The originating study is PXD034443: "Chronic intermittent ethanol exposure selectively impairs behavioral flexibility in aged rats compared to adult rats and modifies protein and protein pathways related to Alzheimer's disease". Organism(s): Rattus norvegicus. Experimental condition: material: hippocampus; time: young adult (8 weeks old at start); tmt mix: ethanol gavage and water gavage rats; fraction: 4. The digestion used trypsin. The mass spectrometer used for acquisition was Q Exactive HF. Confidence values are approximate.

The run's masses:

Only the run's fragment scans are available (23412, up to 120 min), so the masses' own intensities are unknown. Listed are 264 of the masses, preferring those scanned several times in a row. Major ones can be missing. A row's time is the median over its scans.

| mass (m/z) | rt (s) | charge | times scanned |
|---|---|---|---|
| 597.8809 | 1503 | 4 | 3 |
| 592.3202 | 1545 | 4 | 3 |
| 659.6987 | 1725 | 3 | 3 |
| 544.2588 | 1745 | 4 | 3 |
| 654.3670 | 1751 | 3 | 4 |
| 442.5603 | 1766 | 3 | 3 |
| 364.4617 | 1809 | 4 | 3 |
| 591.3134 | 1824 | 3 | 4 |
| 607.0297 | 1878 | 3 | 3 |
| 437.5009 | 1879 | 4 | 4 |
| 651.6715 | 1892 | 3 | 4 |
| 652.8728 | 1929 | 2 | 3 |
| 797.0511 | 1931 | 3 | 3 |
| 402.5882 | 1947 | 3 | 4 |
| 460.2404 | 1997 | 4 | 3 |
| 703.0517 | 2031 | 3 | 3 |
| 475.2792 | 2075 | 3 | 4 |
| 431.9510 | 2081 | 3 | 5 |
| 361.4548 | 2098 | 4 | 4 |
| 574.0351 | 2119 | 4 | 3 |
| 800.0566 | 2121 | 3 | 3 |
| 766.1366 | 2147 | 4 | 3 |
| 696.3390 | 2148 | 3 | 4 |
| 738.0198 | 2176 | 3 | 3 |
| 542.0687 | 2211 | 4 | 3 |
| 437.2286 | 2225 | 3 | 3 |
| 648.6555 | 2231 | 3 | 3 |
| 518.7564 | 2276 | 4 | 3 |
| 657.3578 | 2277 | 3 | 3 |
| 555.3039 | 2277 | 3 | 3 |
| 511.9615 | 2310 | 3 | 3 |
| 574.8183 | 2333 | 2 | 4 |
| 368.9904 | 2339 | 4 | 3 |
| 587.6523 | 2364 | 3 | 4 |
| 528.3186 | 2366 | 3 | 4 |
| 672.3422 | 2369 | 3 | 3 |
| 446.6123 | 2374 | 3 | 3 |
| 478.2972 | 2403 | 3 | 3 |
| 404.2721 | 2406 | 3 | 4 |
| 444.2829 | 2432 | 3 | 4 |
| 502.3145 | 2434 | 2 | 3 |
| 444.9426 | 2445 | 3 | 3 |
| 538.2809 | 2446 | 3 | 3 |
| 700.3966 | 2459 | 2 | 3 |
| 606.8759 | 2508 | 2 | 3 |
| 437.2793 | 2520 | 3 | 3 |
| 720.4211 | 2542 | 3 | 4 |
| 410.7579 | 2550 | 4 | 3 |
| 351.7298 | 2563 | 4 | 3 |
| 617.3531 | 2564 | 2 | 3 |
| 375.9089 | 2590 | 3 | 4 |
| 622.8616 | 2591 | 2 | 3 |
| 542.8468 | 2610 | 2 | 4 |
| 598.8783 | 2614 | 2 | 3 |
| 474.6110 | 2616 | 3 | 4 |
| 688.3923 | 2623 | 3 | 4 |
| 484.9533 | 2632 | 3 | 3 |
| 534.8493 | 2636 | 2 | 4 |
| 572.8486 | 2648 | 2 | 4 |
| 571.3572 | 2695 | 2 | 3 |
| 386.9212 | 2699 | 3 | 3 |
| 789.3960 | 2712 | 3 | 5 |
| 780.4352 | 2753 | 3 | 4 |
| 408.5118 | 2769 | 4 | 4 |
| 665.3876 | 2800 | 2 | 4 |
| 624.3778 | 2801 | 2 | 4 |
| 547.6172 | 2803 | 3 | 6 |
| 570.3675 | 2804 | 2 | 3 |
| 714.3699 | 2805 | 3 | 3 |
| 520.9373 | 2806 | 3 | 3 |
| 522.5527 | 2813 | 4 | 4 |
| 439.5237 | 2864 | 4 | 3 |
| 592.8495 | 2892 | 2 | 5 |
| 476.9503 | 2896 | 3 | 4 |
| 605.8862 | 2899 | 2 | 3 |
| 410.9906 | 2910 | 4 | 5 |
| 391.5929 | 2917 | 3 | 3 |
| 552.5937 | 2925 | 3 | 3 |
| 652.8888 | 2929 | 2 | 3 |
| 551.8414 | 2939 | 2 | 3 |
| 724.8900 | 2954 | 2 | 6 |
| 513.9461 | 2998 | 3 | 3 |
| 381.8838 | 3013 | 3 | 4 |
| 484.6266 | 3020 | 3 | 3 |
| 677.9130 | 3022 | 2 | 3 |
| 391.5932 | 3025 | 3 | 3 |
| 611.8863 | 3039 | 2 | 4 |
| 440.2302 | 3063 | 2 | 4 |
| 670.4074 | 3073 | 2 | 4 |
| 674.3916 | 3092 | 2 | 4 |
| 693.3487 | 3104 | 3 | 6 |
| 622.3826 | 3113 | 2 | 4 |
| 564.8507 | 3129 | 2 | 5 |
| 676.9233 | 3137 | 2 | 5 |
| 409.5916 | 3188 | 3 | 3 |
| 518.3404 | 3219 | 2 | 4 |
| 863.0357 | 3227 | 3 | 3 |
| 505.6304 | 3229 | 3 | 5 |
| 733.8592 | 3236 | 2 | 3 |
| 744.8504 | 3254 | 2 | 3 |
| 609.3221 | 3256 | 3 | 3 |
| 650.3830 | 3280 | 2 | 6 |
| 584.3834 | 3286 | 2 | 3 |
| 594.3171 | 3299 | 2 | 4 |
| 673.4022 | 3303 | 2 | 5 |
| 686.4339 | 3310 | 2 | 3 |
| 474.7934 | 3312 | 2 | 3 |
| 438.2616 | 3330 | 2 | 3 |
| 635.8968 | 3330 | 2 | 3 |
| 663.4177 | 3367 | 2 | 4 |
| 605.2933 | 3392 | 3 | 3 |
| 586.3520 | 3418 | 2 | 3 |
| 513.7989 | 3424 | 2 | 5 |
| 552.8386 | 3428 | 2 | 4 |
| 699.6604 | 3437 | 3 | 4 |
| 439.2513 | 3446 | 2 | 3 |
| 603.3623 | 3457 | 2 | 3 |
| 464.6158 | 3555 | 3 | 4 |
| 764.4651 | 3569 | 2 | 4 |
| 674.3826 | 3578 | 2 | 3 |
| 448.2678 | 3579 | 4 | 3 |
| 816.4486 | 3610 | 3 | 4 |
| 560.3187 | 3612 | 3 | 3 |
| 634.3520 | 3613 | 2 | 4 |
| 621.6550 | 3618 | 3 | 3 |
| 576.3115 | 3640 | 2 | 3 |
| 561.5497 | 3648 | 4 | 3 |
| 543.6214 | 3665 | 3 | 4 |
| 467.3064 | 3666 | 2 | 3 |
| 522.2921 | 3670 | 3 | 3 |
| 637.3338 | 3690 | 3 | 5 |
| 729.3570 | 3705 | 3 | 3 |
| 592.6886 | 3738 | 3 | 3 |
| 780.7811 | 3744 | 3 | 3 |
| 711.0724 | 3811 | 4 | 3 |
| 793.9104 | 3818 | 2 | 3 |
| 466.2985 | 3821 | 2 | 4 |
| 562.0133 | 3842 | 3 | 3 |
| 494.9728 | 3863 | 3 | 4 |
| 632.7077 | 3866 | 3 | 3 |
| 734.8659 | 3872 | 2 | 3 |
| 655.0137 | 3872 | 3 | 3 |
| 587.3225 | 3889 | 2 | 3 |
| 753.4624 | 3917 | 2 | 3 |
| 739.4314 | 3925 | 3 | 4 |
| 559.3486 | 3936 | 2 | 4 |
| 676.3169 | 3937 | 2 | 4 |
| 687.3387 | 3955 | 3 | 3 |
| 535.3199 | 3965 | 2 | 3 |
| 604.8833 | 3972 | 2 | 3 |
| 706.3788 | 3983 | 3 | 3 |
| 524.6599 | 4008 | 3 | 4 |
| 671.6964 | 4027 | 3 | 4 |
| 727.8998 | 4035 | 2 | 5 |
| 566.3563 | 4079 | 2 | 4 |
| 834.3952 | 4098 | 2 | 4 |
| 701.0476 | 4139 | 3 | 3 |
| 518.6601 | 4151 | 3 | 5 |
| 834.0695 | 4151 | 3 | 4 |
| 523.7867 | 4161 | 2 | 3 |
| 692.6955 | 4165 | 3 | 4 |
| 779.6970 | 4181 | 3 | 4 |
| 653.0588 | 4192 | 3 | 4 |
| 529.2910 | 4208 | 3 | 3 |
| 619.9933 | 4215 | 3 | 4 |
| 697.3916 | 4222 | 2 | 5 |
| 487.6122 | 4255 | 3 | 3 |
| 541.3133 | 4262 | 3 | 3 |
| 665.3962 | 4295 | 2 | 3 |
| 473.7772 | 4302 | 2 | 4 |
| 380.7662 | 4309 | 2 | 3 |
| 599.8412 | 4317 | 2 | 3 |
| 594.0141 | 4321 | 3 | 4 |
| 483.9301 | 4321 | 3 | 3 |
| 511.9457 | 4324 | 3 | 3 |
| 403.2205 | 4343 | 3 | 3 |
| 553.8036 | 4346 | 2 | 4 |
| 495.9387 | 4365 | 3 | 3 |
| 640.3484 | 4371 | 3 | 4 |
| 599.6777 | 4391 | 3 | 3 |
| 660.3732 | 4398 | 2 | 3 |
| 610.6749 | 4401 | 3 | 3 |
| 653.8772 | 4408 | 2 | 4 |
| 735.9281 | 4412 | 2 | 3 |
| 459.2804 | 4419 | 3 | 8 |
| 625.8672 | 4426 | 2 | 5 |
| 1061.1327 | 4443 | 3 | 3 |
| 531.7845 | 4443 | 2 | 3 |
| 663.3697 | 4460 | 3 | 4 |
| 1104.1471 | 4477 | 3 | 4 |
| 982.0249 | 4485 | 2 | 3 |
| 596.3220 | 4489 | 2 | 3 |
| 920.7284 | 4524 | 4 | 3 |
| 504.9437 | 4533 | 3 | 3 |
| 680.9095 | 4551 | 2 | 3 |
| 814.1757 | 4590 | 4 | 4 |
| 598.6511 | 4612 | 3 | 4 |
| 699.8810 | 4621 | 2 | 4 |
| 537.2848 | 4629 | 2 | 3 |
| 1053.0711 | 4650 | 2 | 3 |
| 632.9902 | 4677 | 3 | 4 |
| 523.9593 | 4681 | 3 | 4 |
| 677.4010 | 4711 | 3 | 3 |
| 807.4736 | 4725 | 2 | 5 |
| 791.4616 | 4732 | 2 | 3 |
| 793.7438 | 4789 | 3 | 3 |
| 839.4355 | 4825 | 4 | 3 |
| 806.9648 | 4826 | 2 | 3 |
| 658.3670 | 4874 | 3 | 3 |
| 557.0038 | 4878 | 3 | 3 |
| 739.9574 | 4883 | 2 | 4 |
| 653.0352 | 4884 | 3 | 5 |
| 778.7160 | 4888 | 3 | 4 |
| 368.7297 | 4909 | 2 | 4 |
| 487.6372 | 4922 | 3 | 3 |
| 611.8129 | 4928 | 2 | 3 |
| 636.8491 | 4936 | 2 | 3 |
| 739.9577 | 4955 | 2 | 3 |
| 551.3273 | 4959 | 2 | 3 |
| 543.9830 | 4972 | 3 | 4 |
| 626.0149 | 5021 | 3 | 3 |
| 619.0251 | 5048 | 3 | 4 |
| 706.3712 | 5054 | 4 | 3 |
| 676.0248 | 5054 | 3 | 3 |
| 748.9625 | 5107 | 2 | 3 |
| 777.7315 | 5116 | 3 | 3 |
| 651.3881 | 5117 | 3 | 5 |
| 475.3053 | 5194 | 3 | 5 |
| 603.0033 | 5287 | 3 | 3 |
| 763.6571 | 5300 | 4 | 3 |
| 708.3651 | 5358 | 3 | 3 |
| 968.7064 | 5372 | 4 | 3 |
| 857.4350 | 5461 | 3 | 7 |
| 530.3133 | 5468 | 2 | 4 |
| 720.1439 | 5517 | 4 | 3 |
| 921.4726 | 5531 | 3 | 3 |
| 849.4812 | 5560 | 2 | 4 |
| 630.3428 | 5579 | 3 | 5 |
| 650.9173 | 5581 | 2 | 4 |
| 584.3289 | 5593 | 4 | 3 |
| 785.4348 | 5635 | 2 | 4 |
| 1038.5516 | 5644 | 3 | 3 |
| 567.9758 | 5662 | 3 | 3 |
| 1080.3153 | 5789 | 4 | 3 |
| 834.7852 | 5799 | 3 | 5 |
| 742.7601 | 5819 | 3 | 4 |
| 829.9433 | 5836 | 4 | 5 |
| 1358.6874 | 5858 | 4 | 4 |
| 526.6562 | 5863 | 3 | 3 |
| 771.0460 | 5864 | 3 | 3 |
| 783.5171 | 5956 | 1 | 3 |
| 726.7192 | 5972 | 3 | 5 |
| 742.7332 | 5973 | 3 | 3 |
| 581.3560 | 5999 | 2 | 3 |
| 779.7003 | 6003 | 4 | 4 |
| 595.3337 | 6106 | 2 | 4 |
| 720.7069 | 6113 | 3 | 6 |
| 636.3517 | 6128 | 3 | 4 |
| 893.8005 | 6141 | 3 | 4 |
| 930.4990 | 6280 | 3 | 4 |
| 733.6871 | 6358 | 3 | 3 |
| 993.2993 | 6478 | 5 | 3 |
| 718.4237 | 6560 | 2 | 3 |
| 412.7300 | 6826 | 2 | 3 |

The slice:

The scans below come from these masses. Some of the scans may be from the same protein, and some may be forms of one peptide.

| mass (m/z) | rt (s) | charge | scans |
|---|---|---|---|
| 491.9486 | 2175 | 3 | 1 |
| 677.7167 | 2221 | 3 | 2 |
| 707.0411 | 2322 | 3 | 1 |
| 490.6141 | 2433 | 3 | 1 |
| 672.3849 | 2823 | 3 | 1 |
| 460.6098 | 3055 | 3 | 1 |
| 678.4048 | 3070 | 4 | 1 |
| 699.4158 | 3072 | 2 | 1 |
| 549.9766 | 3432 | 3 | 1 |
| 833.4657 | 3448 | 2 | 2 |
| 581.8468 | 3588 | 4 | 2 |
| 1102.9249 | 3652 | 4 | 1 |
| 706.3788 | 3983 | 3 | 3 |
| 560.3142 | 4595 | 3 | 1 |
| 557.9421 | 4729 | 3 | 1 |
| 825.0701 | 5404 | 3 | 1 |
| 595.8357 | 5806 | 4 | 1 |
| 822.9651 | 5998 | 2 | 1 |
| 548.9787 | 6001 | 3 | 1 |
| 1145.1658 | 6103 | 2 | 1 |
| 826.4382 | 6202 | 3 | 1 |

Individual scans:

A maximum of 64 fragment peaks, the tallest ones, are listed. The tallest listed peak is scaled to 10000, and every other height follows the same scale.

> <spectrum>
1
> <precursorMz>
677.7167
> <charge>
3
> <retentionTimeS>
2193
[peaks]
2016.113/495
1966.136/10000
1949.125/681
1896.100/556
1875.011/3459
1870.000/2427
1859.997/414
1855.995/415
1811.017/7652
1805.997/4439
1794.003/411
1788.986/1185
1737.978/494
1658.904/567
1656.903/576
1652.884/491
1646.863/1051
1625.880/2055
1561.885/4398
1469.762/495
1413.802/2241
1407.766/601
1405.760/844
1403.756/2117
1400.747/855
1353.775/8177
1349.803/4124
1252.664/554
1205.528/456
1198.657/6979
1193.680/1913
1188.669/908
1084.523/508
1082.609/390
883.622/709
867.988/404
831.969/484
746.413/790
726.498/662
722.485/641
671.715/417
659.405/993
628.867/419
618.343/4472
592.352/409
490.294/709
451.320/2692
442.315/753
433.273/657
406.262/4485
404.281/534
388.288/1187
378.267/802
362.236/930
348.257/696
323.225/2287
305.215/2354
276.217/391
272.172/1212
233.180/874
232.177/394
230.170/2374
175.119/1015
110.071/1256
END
Top hit: unassigned

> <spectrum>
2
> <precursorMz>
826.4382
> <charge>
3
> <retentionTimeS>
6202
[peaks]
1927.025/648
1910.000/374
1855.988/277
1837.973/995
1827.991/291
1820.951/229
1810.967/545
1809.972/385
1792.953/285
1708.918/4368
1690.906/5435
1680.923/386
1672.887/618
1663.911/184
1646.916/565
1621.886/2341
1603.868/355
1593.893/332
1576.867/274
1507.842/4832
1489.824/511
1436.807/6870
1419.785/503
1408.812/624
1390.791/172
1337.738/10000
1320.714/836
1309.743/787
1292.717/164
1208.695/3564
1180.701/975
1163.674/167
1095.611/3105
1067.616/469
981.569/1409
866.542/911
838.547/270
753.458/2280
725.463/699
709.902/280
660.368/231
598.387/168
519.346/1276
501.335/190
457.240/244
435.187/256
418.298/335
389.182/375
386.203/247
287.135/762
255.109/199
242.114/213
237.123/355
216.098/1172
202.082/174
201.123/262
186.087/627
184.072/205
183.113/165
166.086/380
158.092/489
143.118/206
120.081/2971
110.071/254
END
Top hit: (tmtpro)-LTPHIDNLEVANSFAVTNAF 99%
From: Glutamate receptor 2 (Gria2, P19491)
Interpreted peaks: b(9) = 1337.74, b(10) = 1436.81, b(13)-H2O = 1690.91, b(11) = 1507.84, b(13) = 1708.92, b(8) = 1208.70, b(7) = 1095.61, immonium F = 120.08, b(12) = 1621.89, b(4) = 753.46, b(6) = 981.57, b(2) = 519.35, internal-TN = 216.10, b(14)-H2O = 1837.97, a(8) = 1180.70, b(5) = 866.54, b(9)-NH3 = 1320.71, a(9) = 1309.74, internal-TNA = 287.14, a(4) = 725.46, b(15) = 1927.03, internal-AN = 186.09, a(10) = 1408.81, b(11)-H2O = 1489.82, b(10)-NH3 = 1419.79, internal-AN-CO = 158.09, a(7) = 1067.62, a(13) = 1680.92, y(1) = 166.09, b(15)-NH3 = 1910.00, b(12)-H2O = 1603.87, y(2) = 237.12, b(1) = 418.30, a(12) = 1593.89, a(14) = 1827.99, b(10)-H2O^2 = 709.90, b(14) = 1855.99, a(5) = 838.55, internal-VT = 201.12, y(4)-NH3 = 435.19, immonium H = 110.07, internal-AVTN = 386.20, b(9)-H2O^2 = 660.37, internal-NS-H2O = 184.07, b(2)-H2O = 501.34, internal-NS = 202.08, b(3)-H2O = 598.39, internal-VT-H2O = 183.11

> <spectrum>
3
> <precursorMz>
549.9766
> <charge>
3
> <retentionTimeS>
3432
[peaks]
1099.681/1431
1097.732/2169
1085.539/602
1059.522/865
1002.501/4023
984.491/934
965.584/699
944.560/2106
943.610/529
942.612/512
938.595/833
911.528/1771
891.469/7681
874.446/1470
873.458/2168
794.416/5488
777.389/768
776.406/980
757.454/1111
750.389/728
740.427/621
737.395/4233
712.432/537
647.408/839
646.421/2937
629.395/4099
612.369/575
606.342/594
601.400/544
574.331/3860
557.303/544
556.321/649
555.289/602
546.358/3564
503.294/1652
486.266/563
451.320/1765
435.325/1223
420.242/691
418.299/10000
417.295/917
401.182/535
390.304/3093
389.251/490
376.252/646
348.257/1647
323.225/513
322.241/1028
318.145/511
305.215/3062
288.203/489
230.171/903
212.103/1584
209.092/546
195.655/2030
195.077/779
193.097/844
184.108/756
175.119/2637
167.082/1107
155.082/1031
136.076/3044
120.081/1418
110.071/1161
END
Top hit: (tmtpro)-IQT(-h2o)QPGYANTLR 85%; or none of these 15%
From: Solute carrier family 25 member 3 (Slc25a3, P16036)
Interpreted peaks: b(1) = 418.30, y(8) = 891.47, y(7) = 794.42, y(6) = 737.40, b(3) = 629.40, y(9)-NH3 = 1002.50, y(5) = 574.33, b(2) = 546.36, a(1) = 390.30, whole tag = 305.22, immonium Y = 136.08, y(1) = 175.12, y(8)-H2O = 873.46, b(6) = 911.53, y(4) = 503.29, internal-QT(-h2o) = 212.10, y(8)-NH3 = 874.45, b(4) = 757.45, internal-PG = 155.08, y(7)-H2O = 776.41, y(7)-NH3 = 777.39, internal-QT(-h2o)-CO = 184.11, y(5)-H2O = 556.32, b(4)-NH3 = 740.43, y(10)-NH3 = 1085.54, b(3)-NH3 = 612.37, y(4)-NH3 = 486.27, y(5)-NH3 = 557.30, a(3) = 601.40, internal-PGY = 318.15, y(3) = 389.25, y(2) = 288.20

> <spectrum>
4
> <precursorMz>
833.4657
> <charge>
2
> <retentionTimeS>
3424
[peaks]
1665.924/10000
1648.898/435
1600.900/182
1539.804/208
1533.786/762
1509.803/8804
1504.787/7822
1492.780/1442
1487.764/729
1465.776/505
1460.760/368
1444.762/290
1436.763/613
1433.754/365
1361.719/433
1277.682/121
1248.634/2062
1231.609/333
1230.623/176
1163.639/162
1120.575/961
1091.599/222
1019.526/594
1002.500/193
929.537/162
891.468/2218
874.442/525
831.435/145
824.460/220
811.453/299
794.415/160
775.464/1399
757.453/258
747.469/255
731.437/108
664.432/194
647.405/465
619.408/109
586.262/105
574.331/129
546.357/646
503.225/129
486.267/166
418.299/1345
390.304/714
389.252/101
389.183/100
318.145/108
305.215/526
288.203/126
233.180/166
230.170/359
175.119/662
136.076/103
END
Against scan 3, this peptide measures about 18.01 Da heavier. The peaks in common include scan 3's b(1), b(2), y(1), y(2), y(3), y(5), y(7) and y(8). Shifted by that mass: scan 3's b(3) to 647.41, b(4) to 775.46, b(6) to 929.54.
Top hit: (tmtpro)-IQTQPGYANTLR 99%
From: Solute carrier family 25 member 3 (Slc25a3, P16036)
Interpreted peaks: parent = 1665.92, y(8) = 891.47, y(11) = 1248.63, b(4) = 775.46, b(1) = 418.30, y(10) = 1120.58, a(1) = 390.30, y(1) = 175.12, b(2) = 546.36, y(9) = 1019.53, whole tag = 305.22, y(8)-NH3 = 874.44, b(3) = 647.41, y(11)-NH3 = 1231.61, b(4)-H2O = 757.45, a(4) = 747.47, parent-H2O^2 = 824.46, y(9)-NH3 = 1002.50, y(11)-H2O = 1230.62, y(4)-NH3 = 486.27, b(6) = 929.54, b(8) = 1163.64, y(7) = 794.42, y(5) = 574.33, internal-PGYAN = 503.23, y(2) = 288.20, b(9) = 1277.68, a(3) = 619.41, internal-PGY = 318.15, immonium Y = 136.08, y(3) = 389.25, internal-PGYA = 389.18

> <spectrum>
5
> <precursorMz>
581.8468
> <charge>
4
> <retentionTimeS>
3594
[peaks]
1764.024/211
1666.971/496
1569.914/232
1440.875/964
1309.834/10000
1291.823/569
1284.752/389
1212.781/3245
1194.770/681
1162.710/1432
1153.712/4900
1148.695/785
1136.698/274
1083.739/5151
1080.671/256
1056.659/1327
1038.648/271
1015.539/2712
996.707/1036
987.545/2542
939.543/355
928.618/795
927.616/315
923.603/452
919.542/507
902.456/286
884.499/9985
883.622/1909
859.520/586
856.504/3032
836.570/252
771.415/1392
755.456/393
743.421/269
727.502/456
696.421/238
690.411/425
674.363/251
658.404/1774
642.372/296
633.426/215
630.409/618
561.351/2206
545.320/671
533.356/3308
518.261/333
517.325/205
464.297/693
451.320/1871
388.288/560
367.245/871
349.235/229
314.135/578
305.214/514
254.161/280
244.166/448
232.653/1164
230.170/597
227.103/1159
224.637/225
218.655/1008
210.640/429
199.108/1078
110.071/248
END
Top hit: LPRPPPPEMPESLK(tmtpro)K(tmtpro) 99%
From: Solute carrier family 25 member 3 (Slc25a3, P16036)
Interpreted peaks: y(6) = 1309.83, b(8) = 884.50, y(4) = 1083.74, a(5) = 533.36, y(5) = 1212.78, a(8) = 856.50, b(9) = 1015.54, a(9) = 987.55, b(5) = 561.35, y(2) = 883.62, y(1) = 451.32, b(6) = 658.40, b(4)^2 = 232.65, internal-PE = 227.10, internal-PE-CO = 199.11, y(3) = 996.71, y(7) = 1440.88, b(3) = 367.25, b(4) = 464.30, y(5)-H2O = 1194.77, internal-PRPPP = 545.32, a(6) = 630.41, internal-PESLK(tmtpro) = 859.52, internal-PES = 314.14, y(6)-H2O = 1291.82, whole tag = 305.21, y(9) = 1666.97, b(7) = 755.46, internal-PPPPE = 518.26, internal-PRPPPP = 642.37, internal-PR = 254.16, y(8) = 1569.91, b(3)-H2O = 349.24, internal-SLK(tmtpro) = 633.43, y(10) = 1764.02

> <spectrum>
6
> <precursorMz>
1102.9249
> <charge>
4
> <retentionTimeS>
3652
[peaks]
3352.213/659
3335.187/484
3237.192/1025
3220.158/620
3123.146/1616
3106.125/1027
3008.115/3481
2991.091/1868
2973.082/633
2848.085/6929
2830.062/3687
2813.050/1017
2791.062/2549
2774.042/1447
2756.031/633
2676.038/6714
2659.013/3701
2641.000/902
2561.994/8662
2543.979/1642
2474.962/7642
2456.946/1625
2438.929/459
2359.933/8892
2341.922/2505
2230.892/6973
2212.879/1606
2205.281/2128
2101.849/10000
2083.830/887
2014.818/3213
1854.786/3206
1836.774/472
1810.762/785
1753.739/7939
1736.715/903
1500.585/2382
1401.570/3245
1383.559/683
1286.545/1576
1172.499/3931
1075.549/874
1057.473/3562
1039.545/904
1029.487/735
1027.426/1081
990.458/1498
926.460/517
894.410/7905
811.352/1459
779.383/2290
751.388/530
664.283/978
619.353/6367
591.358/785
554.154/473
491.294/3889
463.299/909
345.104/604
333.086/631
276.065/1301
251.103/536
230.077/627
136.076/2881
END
Top hit: (tmtpro)-WQC(cam)DYDNDC(cam)GDNSDEESC(cam)TPRPC(cam)SESEFSC(cam)ANGR 99%
From: Prolow-density lipoprotein receptor-related protein 1 (Lrp1, G3V928)
Interpreted peaks: y(18) = 2101.85, y(20) = 2359.93, y(22) = 2561.99, y(15) = 1753.74, b(4) = 894.41, y(21) = 2474.96, y(19) = 2230.89, y(25) = 2848.09, y(23) = 2676.04, b(2) = 619.35, b(6) = 1172.50, b(1) = 491.29, y(23)-NH3 = 2659.01, y(25)-H2O = 2830.06, b(5) = 1057.47, y(26) = 3008.12, b(8) = 1401.57, y(17) = 2014.82, y(16) = 1854.79, immonium Y = 136.08, y(24) = 2791.06, y(20)-H2O = 2341.92, y(13) = 1500.59, b(3) = 779.38, y(26)-NH3 = 2991.09, y(22)-H2O = 2543.98, y(21)-H2O = 2456.95, y(27) = 3123.15, y(19)-H2O = 2212.88, b(7) = 1286.55, y(7) = 811.35, y(24)-NH3 = 2774.04, internal-C(cam)D = 276.07, y(9) = 1027.43, y(27)-NH3 = 3106.13, y(28) = 3237.19, y(6) = 664.28, a(1) = 463.30, y(15)-NH3 = 1736.72, y(18)-H2O = 2083.83, a(2) = 591.36, b(8)-H2O = 1383.56, y(29) = 3352.21, internal-DC(cam)G = 333.09, internal-DN = 230.08, y(28)-NH3 = 3220.16, internal-DND = 345.10, a(3) = 751.39, y(29)-NH3 = 3335.19, internal-C(cam)DYD = 554.15, y(16)-H2O = 1836.77

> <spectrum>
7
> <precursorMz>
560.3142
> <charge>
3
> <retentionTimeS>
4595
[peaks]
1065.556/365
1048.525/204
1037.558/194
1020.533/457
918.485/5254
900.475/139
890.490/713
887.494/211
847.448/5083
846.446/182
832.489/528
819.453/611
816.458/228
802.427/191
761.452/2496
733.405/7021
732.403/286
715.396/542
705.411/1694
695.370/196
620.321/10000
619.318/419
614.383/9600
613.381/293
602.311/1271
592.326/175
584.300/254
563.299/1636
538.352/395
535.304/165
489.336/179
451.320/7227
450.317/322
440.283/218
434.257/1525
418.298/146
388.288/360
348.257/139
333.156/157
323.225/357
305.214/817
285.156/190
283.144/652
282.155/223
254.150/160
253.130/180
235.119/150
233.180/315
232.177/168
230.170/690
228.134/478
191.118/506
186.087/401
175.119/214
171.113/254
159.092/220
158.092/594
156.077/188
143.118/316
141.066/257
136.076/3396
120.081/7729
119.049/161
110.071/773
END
Top hit: (tmtpro)-EEGLNAFYK(tmtpro) 99%
From: Solute carrier family 25 member 3 (Slc25a3, P16036)
Interpreted peaks: b(3) = 620.32, y(2) = 614.38, immonium F = 120.08, y(1) = 451.32, b(4) = 733.41, b(6) = 918.49, b(5) = 847.45, immonium Y = 136.08, y(3) = 761.45, a(4) = 705.41, b(2) = 563.30, b(1) = 434.26, b(3)-H2O = 602.31, whole tag = 305.21, a(6) = 890.49, a(5) = 819.45, internal-NA-CO = 158.09, b(4)-H2O = 715.40, y(4) = 832.49, internal-LN = 228.13, internal-NA = 186.09, b(7) = 1065.56, internal-GL-CO = 143.12, internal-GL = 171.11, b(7)-NH3 = 1048.53, a(7) = 1037.56, internal-GLN = 285.16, a(3) = 592.33, a(2) = 535.30, internal-NAF = 333.16, b(6)-H2O = 900.48

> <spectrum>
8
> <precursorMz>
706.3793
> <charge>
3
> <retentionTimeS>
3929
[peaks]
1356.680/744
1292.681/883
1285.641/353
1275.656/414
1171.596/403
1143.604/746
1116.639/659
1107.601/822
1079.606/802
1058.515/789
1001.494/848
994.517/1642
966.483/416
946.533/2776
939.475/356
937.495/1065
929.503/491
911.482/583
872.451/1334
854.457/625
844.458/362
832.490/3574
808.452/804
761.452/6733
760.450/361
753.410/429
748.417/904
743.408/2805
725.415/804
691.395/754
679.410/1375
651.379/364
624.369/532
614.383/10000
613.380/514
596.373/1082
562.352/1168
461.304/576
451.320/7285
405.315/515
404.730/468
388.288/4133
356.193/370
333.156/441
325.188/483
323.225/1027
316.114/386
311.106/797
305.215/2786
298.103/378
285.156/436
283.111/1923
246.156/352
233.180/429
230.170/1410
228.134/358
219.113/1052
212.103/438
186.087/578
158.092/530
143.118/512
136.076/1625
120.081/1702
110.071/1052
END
Against scan 7, this peptide measures about 438.20 Da heavier. The peaks in common include that scan's y(1), y(2), y(3) and y(4). Shifted by that mass: that scan's b(1) to 872.45 (b(4) here), b(2) to 1001.49 (b(5) here), b(3) to 1058.52 (b(6) here), b(4) to 1171.60 (b(7) here), b(5) to 1285.64 (b(8) here).
Top hit: M(ox)YK(tmtpro)EEGLNAFYK(tmtpro) 99%
From: Solute carrier family 25 member 3 (Slc25a3, P16036)
Interpreted peaks: y(2) = 614.38, y(1) = 451.32, y(3) = 761.45, y(4) = 832.49, b(3) = 743.41, whole tag = 305.22, y(5) = 946.53, a(2) = 283.11, immonium F = 120.08, b(6)-CH4SO = 994.52, immonium Y = 136.08, b(3)-CH4SO = 679.41, b(4) = 872.45, internal-K(tmtpro)E = 562.35, y(2)-H2O = 596.37, b(5)-CH4SO = 937.50, internal-AF = 219.11, internal-K(tmtpro)EEG = 748.42, b(9)-CH4SO = 1292.68, b(5) = 1001.49, b(7)-CH4SO = 1107.60, internal-YK(tmtpro)E = 725.42, b(4)-CH4SO = 808.45, b(2) = 311.11, b(6) = 1058.52, internal-K(tmtpro)EE = 691.40, a(7) = 1143.60, b(9) = 1356.68, y(7) = 1116.64, internal-YK(tmtpro)EE = 854.46, internal-NA = 186.09, internal-NA-CO = 158.09, y(5)-NH3 = 929.50, internal-NAF = 333.16, internal-GLN = 285.16, b(7) = 1171.60, internal-EEG = 316.11, internal-EEG-H2O = 298.10, internal-GLNA = 356.19, a(4) = 844.46, internal-LN = 228.13, b(8) = 1285.64

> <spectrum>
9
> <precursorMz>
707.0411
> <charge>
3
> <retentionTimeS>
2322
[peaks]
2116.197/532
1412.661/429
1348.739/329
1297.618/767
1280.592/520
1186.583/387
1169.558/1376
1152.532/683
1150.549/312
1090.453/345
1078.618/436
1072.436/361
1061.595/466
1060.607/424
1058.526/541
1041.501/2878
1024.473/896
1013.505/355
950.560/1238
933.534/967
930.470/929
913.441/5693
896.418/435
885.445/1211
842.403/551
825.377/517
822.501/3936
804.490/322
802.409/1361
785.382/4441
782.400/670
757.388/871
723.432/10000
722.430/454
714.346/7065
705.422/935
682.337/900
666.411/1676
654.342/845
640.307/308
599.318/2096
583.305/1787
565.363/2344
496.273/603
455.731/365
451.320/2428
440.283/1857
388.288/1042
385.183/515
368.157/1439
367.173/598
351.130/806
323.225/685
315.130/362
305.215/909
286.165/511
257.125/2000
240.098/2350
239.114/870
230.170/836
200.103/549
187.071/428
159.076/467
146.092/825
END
Top hit: (tmtpro)-MYDAQQQQVGTNK(tmtpro) 99%
From: Prolow-density lipoprotein receptor-related protein 1 (Lrp1, G3V928)
Interpreted peaks: y(4) = 723.43, b(3) = 714.35, b(5) = 913.44, b(4) = 785.38, y(5) = 822.50, b(6) = 1041.50, y(1) = 451.32, y(2) = 565.36, b(2) = 599.32, internal-QQ = 257.13, y(3) = 666.41, b(7) = 1169.56, y(6) = 950.56, a(5) = 885.45, y(6)-NH3 = 933.53, y(4)-H2O = 705.42, whole tag = 305.22, b(6)-NH3 = 1024.47, a(4) = 757.39, b(8) = 1297.62, b(7)-NH3 = 1152.53, internal-AQ = 200.10, b(8)-NH3 = 1280.59, internal-QQQ = 385.18, internal-GT = 159.08, y(7)-NH3 = 1061.60, y(7) = 1078.62, b(5)-NH3 = 896.42, internal-DA = 187.07, y(7)-H2O = 1060.61, internal-DAQ = 315.13, a(6) = 1013.51, y(5)-H2O = 804.49

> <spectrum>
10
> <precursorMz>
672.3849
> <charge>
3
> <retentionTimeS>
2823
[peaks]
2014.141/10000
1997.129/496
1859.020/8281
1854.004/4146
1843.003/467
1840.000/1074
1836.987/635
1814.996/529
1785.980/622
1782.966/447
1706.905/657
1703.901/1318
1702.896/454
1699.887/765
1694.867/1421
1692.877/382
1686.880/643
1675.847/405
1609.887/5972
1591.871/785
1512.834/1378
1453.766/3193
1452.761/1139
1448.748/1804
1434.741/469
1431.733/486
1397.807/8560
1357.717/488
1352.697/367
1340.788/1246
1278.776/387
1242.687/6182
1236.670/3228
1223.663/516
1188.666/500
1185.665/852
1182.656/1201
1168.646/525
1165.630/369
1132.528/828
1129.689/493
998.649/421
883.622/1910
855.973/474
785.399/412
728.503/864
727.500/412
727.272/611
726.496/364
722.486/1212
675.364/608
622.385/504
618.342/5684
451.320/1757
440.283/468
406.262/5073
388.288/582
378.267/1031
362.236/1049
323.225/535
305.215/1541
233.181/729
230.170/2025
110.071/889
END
Top hit: (tmtpro)-TPN(deam)GPNMDK(tmtpro)K(tmtpro) 98%
From: Heat shock protein 105 kDa (Hsph1, Q66HA8)
Interpreted peaks: y(7) = 1397.81, y(9) = 1609.89, b(3) = 618.34, b(1) = 406.26, y(2) = 883.62, y(1) = 451.32, whole tag = 305.22, y(8) = 1512.83, y(6) = 1340.79, a(1) = 378.27, b(8) = 1132.53, y(9)-H2O = 1591.87, b(4) = 675.36, y(4) = 1129.69, y(3) = 998.65

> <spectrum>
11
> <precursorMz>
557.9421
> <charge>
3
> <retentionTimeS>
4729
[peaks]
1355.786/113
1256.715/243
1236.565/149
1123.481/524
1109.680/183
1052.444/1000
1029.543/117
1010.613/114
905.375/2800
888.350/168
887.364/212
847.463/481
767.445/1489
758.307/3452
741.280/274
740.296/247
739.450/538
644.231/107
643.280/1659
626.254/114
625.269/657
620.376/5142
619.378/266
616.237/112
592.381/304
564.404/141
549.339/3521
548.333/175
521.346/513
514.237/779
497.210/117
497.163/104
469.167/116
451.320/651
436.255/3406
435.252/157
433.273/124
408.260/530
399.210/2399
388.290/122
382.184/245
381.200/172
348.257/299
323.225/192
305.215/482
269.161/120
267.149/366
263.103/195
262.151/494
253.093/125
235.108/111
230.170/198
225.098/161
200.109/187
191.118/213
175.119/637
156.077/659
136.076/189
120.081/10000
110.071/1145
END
Top hit: (tmtpro)-MIAFFDEDHSR 99%
From: Centrosomal protein 170 (Cep170, A0A0G2K315)
Interpreted peaks: immonium F = 120.08, b(3) = 620.38, b(2) = 549.34, y(6) = 758.31, b(1) = 436.26, y(7) = 905.38, y(3) = 399.21, y(5) = 643.28, b(4) = 767.45, immonium H = 110.07, y(8) = 1052.44, y(4) = 514.24, y(5)-H2O = 625.27, y(1) = 175.12, a(4) = 739.45, a(1) = 408.26, y(9) = 1123.48, a(2) = 521.35, y(2) = 262.15, whole tag = 305.22, a(3) = 592.38, y(6)-NH3 = 741.28, y(6)-H2O = 740.30, y(3)-NH3 = 382.18, y(7)-H2O = 887.36, internal-FD = 263.10, y(3)^2 = 200.11, y(3)-H2O = 381.20, y(7)-NH3 = 888.35, internal-HS = 225.10, y(10) = 1236.57, internal-DH = 253.09, y(4)-NH3 = 497.21, b(6) = 1029.54, internal-EDHS = 469.17, y(5)-NH3 = 626.25, internal-FD-CO = 235.11, internal-DEDH = 497.16

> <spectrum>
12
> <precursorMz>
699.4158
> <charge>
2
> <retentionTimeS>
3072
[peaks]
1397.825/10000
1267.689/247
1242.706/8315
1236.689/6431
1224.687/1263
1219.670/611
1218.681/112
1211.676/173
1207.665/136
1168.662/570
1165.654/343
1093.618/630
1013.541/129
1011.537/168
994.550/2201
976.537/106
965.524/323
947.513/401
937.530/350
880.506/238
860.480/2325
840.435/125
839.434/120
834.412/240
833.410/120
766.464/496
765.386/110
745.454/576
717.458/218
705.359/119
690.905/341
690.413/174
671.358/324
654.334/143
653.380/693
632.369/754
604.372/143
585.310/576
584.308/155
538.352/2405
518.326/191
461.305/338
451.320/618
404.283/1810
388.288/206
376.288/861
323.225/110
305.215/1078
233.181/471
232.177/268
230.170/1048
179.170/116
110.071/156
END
Top hit: (tmtpro)-VGGNLDSK(tmtpro) 99%
From: Glutamate receptor 2 (Gria2, P19491) (or a close relative)
Interpreted peaks: parent = 1397.83, y(2) = 538.35, b(6) = 860.48, y(7) = 994.55, b(1) = 404.28, whole tag = 305.22, a(1) = 376.29, b(4) = 632.37, y(3) = 653.38, y(1) = 451.32, b(5) = 745.45, y(4) = 766.46, b(7) = 947.51, y(6) = 937.53, parent-NH3^2 = 690.91, b(2) = 461.31, y(5) = 880.51, a(5) = 717.46, b(3) = 518.33, parent-H2O^2 = 690.41, a(4) = 604.37, y(7)-H2O = 976.54

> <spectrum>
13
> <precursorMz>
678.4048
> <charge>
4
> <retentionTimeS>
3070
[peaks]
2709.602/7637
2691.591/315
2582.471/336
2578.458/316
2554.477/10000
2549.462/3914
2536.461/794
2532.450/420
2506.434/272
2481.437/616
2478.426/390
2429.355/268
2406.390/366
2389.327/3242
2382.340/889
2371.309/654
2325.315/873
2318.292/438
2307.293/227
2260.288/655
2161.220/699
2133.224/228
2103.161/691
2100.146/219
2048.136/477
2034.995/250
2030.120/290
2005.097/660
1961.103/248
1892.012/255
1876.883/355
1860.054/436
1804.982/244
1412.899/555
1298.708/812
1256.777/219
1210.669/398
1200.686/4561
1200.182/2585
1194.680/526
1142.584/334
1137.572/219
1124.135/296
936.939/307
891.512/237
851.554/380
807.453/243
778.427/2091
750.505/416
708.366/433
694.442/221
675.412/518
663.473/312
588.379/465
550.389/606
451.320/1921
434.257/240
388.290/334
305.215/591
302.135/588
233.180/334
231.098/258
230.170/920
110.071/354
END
Top hit: (tmtpro)-EK(tmtpro)SETDK(tmtpro)ETSLVK(tmtpro) 90%
From: Centrosomal protein 170 (Cep170, A0A0G2K315)
Interpreted peaks: y(1) = 451.32, b(6) = 1298.71, b(11) = 2161.22, b(12) = 2260.29, y(2) = 550.39, whole tag = 305.22, y(7) = 1412.90, b(10) = 2048.14, b(8) = 1860.05, y(4) = 750.51, y(5) = 851.55, y(3) = 663.47, b(10)-H2O = 2030.12, b(9) = 1961.10, b(1) = 434.26, a(11) = 2133.22

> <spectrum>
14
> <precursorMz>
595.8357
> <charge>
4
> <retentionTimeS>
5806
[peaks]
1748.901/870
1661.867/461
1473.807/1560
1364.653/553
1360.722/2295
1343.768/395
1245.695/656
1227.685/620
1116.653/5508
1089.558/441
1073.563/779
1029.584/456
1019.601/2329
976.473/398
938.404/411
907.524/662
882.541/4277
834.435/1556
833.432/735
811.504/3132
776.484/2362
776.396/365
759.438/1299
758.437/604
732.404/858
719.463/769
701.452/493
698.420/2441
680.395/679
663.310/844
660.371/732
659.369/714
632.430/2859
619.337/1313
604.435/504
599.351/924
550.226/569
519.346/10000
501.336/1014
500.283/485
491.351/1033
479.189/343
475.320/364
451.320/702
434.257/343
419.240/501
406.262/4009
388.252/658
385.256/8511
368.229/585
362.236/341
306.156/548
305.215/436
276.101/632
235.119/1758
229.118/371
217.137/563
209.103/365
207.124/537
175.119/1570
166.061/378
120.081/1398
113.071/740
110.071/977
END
Top hit: (tmtpro)-TLISGMIDEPHAIVVDPLR 99%
From: Prolow-density lipoprotein receptor-related protein 1 (Lrp1, G3V928)
Interpreted peaks: b(2) = 519.35, y(3) = 385.26, y(10) = 1116.65, y(8) = 882.54, b(1) = 406.26, y(7) = 811.50, b(3) = 632.43, y(6) = 698.42, b(5) = 776.48, y(9) = 1019.60, y(12) = 1360.72, internal-PH = 235.12, y(1) = 175.12, y(13) = 1473.81, a(2) = 491.35, b(2)-H2O = 501.34, immonium H = 110.07, y(5) = 599.35, y(16) = 1748.90, b(4) = 719.46, b(6) = 907.52, y(11) = 1245.70, internal-SGM = 276.10, y(11)-H2O = 1227.69, y(3)-NH3 = 368.23, internal-PHA = 306.16, internal-PH-CO = 207.12, a(3) = 604.44, internal-PHAI = 419.24, b(4)-H2O = 701.45, y(4) = 500.28, y(15) = 1661.87, whole tag = 305.22, internal-ID = 229.12, internal-HA = 209.10, internal-DEPH = 479.19

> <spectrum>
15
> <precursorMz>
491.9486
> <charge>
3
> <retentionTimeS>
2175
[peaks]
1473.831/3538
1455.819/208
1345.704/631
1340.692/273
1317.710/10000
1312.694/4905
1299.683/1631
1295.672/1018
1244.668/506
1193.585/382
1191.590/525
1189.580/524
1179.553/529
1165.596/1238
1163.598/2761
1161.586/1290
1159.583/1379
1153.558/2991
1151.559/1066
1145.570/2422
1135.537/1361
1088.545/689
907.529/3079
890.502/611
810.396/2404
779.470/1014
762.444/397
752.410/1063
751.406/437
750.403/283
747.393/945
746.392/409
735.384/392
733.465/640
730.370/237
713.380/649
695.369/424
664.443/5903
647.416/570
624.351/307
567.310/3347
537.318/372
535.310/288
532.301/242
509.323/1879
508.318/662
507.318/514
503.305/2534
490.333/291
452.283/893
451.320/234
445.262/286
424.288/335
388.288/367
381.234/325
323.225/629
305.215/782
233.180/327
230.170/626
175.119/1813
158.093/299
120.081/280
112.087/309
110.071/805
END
Top hit: (tmtpro)-FDQN(deam)GK(tmtpro)R 99%
From: Glutamate receptor 2 (Gria2, P19491)
Interpreted peaks: y(3) = 664.44, parent = 1473.83, b(2) = 567.31, y(5) = 907.53, b(4) = 810.40, y(1) = 175.12, y(4) = 779.47, b(1) = 452.28, whole tag = 305.22, y(5)-NH3 = 890.50, y(3)-NH3 = 647.42, b(3) = 695.37, y(4)-NH3 = 762.44, a(1) = 424.29, immonium R-NH3 = 112.09, y(1)-NH3 = 158.09, immonium F = 120.08

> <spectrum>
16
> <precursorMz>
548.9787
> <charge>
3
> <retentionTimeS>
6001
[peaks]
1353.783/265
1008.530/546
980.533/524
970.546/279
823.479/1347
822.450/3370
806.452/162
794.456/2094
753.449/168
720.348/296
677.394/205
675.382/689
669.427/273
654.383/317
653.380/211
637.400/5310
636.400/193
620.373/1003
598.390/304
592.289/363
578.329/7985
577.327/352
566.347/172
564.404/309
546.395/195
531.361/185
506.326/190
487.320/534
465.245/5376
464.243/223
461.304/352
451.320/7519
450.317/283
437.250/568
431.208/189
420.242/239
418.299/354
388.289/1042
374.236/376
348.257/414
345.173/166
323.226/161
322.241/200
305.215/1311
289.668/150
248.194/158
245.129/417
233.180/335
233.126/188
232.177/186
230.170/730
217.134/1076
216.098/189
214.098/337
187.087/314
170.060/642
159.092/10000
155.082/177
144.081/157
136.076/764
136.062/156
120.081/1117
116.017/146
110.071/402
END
Top hit: (tmtpro)-C(cam)IPFWWK(tmtpro) 99%
From: Prolow-density lipoprotein receptor-related protein 1 (Lrp1, G3V928)
Interpreted peaks: immonium W = 159.09, b(2) = 578.33, y(1) = 451.32, b(1) = 465.25, y(2) = 637.40, b(4) = 822.45, a(4) = 794.46, y(3) = 823.48, whole tag = 305.22, immonium F = 120.08, internal-PF-CO = 217.13, y(2)-NH3 = 620.37, b(3) = 675.38, a(1) = 437.25, b(5) = 1008.53, a(5) = 980.53, internal-PF = 245.13, y(4) = 970.55, internal-PFW = 431.21, y(3)-NH3 = 806.45

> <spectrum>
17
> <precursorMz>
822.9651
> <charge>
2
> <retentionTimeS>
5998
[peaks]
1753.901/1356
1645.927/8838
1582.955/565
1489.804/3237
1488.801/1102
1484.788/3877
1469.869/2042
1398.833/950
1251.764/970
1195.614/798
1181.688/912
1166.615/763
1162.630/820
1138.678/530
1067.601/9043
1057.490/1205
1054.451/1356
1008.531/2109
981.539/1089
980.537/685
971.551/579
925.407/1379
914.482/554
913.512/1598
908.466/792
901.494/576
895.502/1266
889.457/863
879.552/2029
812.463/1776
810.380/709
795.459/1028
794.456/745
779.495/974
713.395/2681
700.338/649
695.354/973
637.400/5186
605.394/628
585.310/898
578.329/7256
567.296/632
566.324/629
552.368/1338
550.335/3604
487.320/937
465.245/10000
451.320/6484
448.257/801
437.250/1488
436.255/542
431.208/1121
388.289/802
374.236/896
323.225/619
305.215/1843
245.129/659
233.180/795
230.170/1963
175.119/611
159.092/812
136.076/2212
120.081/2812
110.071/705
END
Same neutral mass as scan 16, in a different charge state and at about the same time. The peaks in common include scan 16's b(1), b(2), b(5), y(1) and y(2).
Top hit: (tmtpro)-C(cam)IPFWWK(tmtpro) 80%; or none of these 20%
From: Prolow-density lipoprotein receptor-related protein 1 (Lrp1, G3V928), if the peptide is right
Interpreted peaks: b(1) = 465.25, y(5) = 1067.60, b(2) = 578.33, y(1) = 451.32, y(2) = 637.40, a(2) = 550.34, immonium F = 120.08, b(5) = 1008.53, whole tag = 305.22, a(1) = 437.25, internal-PFW = 431.21, immonium W = 159.09, a(5) = 980.54, internal-PF = 245.13

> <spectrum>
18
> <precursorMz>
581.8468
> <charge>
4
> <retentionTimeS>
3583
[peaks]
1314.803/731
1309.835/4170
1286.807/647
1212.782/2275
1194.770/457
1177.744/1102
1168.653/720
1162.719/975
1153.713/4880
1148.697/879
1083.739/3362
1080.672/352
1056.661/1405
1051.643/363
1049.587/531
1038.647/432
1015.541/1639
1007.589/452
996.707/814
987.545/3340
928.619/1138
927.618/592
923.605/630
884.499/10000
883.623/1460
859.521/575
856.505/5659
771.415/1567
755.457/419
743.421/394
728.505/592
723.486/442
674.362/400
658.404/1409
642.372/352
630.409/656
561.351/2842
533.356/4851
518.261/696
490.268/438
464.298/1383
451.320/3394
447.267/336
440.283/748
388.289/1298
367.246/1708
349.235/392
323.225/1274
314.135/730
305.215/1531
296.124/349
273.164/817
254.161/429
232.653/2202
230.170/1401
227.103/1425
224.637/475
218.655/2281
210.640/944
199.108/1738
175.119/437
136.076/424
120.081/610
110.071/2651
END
The same precursor as scan 5 and at about the same time. Recurring here: that scan's b(8), b(9), y(1), y(2), y(3), y(4), y(5) and y(6).
Top hit: LPRPPPPEMPESLK(tmtpro)K(tmtpro) 99%
From: Solute carrier family 25 member 3 (Slc25a3, P16036)
Interpreted peaks: b(8) = 884.50, a(8) = 856.51, a(5) = 533.36, y(6) = 1309.84, y(1) = 451.32, y(4) = 1083.74, a(9) = 987.55, b(5) = 561.35, y(5) = 1212.78, b(4)^2 = 232.65, internal-PE-CO = 199.11, b(3) = 367.25, b(9) = 1015.54, whole tag = 305.22, y(2) = 883.62, internal-PE = 227.10, b(6) = 658.40, b(4) = 464.30, y(3) = 996.71, internal-PES = 314.14, internal-PPPPE = 518.26, a(6) = 630.41, internal-PESLK(tmtpro) = 859.52, y(5)-H2O = 1194.77, b(3)-H2O^2 = 175.12, internal-PR = 254.16, b(7) = 755.46, b(3)-H2O = 349.24, internal-PRPPPP = 642.37, internal-PES-H2O = 296.12, b(4)-NH3 = 447.27

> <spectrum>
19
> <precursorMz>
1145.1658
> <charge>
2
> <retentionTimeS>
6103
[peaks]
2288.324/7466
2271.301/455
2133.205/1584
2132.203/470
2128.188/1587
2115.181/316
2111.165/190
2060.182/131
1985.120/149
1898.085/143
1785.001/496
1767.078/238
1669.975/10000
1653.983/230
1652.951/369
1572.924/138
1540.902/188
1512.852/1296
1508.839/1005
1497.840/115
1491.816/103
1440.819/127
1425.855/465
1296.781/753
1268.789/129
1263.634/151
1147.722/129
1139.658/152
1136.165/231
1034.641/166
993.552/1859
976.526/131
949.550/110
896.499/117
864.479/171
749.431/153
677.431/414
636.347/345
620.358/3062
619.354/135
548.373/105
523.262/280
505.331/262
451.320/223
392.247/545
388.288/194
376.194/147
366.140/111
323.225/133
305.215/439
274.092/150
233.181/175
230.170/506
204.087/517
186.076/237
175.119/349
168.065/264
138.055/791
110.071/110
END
Top hit: (tmtpro)-SLDPFK(tmtpro)PFIIFSNR 99%
From: Prolow-density lipoprotein receptor-related protein 1 (Lrp1, G3V928)
Interpreted peaks: y(11) = 1669.98, b(3) = 620.36, y(8) = 993.55, b(6) = 1296.78, b(1) = 392.25, y(12) = 1785.00, y(9) = 1425.86, whole tag = 305.22, internal-PFK(tmtpro) = 677.43, y(11)-NH3 = 1652.95, y(1) = 175.12, y(5) = 636.35, y(4) = 523.26, b(2) = 505.33, b(10) = 1767.08, parent-H2O^2 = 1136.17, b(9) = 1653.98, b(8) = 1540.90, b(5) = 864.48, internal-PFK(tmtpro)PFI = 1034.64, y(6) = 749.43, y(3) = 376.19, y(13) = 1898.09, y(10) = 1572.92, y(8)-NH3 = 976.53, a(6) = 1268.79, y(7) = 896.50, y(13)^2 = 949.55

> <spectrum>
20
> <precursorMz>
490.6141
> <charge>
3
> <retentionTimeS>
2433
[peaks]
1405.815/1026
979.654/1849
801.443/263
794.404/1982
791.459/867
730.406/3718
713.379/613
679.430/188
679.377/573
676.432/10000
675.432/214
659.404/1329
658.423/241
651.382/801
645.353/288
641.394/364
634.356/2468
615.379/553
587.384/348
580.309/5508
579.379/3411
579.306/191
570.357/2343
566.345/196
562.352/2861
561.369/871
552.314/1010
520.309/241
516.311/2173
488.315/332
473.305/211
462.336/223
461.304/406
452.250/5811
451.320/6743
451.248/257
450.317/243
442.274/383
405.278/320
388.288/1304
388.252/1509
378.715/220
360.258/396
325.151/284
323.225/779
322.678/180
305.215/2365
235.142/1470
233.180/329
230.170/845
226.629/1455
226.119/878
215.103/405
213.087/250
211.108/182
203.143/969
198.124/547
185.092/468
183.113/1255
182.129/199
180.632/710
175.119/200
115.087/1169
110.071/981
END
Top hit: (tmtpro)-M(ox)QVDPQK(tmtpro) 99%
From: Solute carrier family 25 member 3 (Slc25a3, P16036)
Interpreted peaks: y(3) = 676.43, y(1) = 451.32, b(1) = 452.25, b(2) = 580.31, b(4)-CH4SO = 730.41, y(2) = 579.38, y(2)-NH3 = 562.35, whole tag = 305.22, b(2)-CH4SO = 516.31, b(4) = 794.40, y(3)-NH3 = 659.40, a(2) = 552.31, internal-PQ = 226.12, y(2)-H2O = 561.37, y(4) = 791.46, a(3) = 651.38, b(3) = 679.38, b(3)-CH4SO = 615.38, internal-PQ-CO = 198.12, internal-DP-CO = 185.09, internal-VD = 215.10, internal-DP = 213.09, y(3)-H2O = 658.42

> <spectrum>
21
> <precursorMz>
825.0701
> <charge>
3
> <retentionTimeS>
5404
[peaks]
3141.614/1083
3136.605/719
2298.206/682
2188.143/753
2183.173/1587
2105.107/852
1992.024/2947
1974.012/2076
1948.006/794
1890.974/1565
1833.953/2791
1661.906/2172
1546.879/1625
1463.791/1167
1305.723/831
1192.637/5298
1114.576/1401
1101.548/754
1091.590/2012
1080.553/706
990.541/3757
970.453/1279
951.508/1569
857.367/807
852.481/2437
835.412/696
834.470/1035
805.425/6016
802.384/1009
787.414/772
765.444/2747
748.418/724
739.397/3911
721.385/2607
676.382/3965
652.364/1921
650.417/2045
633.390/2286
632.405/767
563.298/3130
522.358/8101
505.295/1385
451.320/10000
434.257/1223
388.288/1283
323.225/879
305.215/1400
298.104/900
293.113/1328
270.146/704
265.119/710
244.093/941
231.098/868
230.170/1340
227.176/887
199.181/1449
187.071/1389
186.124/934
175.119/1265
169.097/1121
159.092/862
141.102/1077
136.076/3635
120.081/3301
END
Top hit: LLTETEDWLYEEGEDQAK(tmtpro) 99%
From: Heat shock protein 105 kDa (Hsph1, Q66HA8)
Interpreted peaks: y(1) = 451.32, y(2) = 522.36, immonium Y = 136.08, y(4) = 765.44, y(3)-NH3 = 633.39, y(3) = 650.42, y(6) = 951.51, a(2) = 199.18, whole tag = 305.22, b(8)-H2O = 970.45, b(7) = 802.38, b(2) = 227.18, immonium W = 159.09, y(3)-H2O = 632.41, b(9) = 1101.55, y(4)-NH3 = 748.42, y(7) = 1080.55

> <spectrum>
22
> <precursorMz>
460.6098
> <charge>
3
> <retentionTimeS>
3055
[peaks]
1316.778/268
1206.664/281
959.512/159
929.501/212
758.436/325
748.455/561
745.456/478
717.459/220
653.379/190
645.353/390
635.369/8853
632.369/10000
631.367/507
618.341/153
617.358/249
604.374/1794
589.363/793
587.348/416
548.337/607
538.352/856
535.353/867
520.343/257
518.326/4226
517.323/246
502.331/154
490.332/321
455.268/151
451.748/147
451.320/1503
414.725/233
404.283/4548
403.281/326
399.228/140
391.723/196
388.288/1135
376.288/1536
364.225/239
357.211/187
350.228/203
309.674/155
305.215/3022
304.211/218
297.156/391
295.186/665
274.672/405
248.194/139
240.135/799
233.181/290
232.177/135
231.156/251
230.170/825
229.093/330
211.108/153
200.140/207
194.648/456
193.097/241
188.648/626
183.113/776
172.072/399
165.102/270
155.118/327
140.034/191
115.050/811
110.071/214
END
Compared with scan 12, this peptide measures about 18.01 Da lighter. Recurring here: that scan's b(1), b(3), b(4), b(5), y(1) and y(2). Shifted by that mass: scan 12's b(7) to 929.50, y(3) to 635.37, y(4) to 748.46.
Top hit: (tmtpro)-VGGNLD(-h2o)SK(tmtpro) 65%; or (tmtpro)-VGGNLDS(-h2o)K(tmtpro) 25%
From: Glutamate receptor 2 (Gria2, P19491) (or a close relative)
Interpreted peaks, taking the likeliest candidate: b(4) = 632.37, y(3) = 635.37, b(1) = 404.28, b(3) = 518.33, whole tag = 305.22, a(4) = 604.37, a(1) = 376.29, y(1) = 451.32, y(2) = 538.35, internal-GG = 115.05, internal-LD(-h2o)-CO = 183.11, y(4) = 748.46, b(5) = 745.46, internal-GN = 172.07, internal-GGN = 229.09, a(3) = 490.33, y(2)-H2O = 520.34, y(3)-H2O = 617.36, a(5) = 717.46, b(7) = 929.50, y(7)-NH3 = 959.51, y(3)-NH3^2 = 309.67, y(3)-NH3 = 618.34, internal-LD(-h2o) = 211.11, y(6)-NH3^2 = 451.75

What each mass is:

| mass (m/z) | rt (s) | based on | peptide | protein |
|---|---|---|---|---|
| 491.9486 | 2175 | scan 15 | (tmtpro)-FDQN(deam)GK(tmtpro)R | Gria2 |
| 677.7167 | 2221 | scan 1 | unknown | - |
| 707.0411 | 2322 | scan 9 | (tmtpro)-MYDAQQQQVGTNK(tmtpro) | Lrp1 |
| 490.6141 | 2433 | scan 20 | (tmtpro)-M(ox)QVDPQK(tmtpro) | Slc25a3 |
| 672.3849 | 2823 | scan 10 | (tmtpro)-TPN(deam)GPNMDK(tmtpro)K(tmtpro) | Hsph1 |
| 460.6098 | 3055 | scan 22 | (tmtpro)-VGGNLD(-h2o)SK(tmtpro) (site uncertain) | Gria2 (or a close relative) |
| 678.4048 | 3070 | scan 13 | (tmtpro)-EK(tmtpro)SETDK(tmtpro)ETSLVK(tmtpro) | Cep170 |
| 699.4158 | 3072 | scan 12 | (tmtpro)-VGGNLDSK(tmtpro) | Gria2 (or a close relative) |
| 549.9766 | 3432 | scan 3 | (tmtpro)-IQT(-h2o)QPGYANTLR | Slc25a3 |
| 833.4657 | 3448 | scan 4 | (tmtpro)-IQTQPGYANTLR | Slc25a3 |
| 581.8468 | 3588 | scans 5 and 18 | LPRPPPPEMPESLK(tmtpro)K(tmtpro) | Slc25a3 |
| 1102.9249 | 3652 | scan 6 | (tmtpro)-WQC(cam)DYDNDC(cam)GDNSDEESC(cam)TPRPC(cam)SESEFSC(cam)ANGR | Lrp1 |
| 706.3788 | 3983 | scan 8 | M(ox)YK(tmtpro)EEGLNAFYK(tmtpro) | Slc25a3 |
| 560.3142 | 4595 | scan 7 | (tmtpro)-EEGLNAFYK(tmtpro) | Slc25a3 |
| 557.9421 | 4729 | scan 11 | (tmtpro)-MIAFFDEDHSR | Cep170 |
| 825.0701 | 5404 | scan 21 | LLTETEDWLYEEGEDQAK(tmtpro) | Hsph1 |
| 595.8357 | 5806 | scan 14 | (tmtpro)-TLISGMIDEPHAIVVDPLR | Lrp1 |
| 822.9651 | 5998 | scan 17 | (tmtpro)-C(cam)IPFWWK(tmtpro) (uncertain) | Lrp1, if the peptide is right |
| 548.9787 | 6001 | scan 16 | (tmtpro)-C(cam)IPFWWK(tmtpro) | Lrp1 |
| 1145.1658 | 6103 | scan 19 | (tmtpro)-SLDPFK(tmtpro)PFIIFSNR | Lrp1 |
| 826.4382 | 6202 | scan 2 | (tmtpro)-LTPHIDNLEVANSFAVTNAF | Gria2 |

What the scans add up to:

- Scans 2, 12, 15 and 22: 3 peptides of Glutamate receptor 2 (Gria2, P19491). These scans cover residues 58-77, 362-368 and 744-751 of its 883 residues. 1 of the peptides could also come from a close relative.
- Scans 3, 4, 5, 7, 8, 18 and 20: 5 peptides of Solute carrier family 25 member 3 (Slc25a3, P16036). These scans cover residues 87-93, 184-195, 201-212 and 336-350 of its 356 residues.
- Scans 6, 9, 14, 16 and 19: 5 peptides of Prolow-density lipoprotein receptor-related protein 1 (Lrp1, G3V928). These scans cover residues 795-807, 1264-1277, 3347-3353, 3554-3587 and 3995-4013 of its 4545 residues. Scan 17 may belong here too.
- Scans 10 and 21: 2 peptides of Heat shock protein 105 kDa (Hsph1, Q66HA8). These scans cover residues 669-686 and 816-825 of its 858 residues.
- Scans 11 and 13: 2 peptides of Centrosomal protein 170 (Cep170, A0A0G2K315). These scans cover residues 428-438 and 784-796 of its 1650 residues.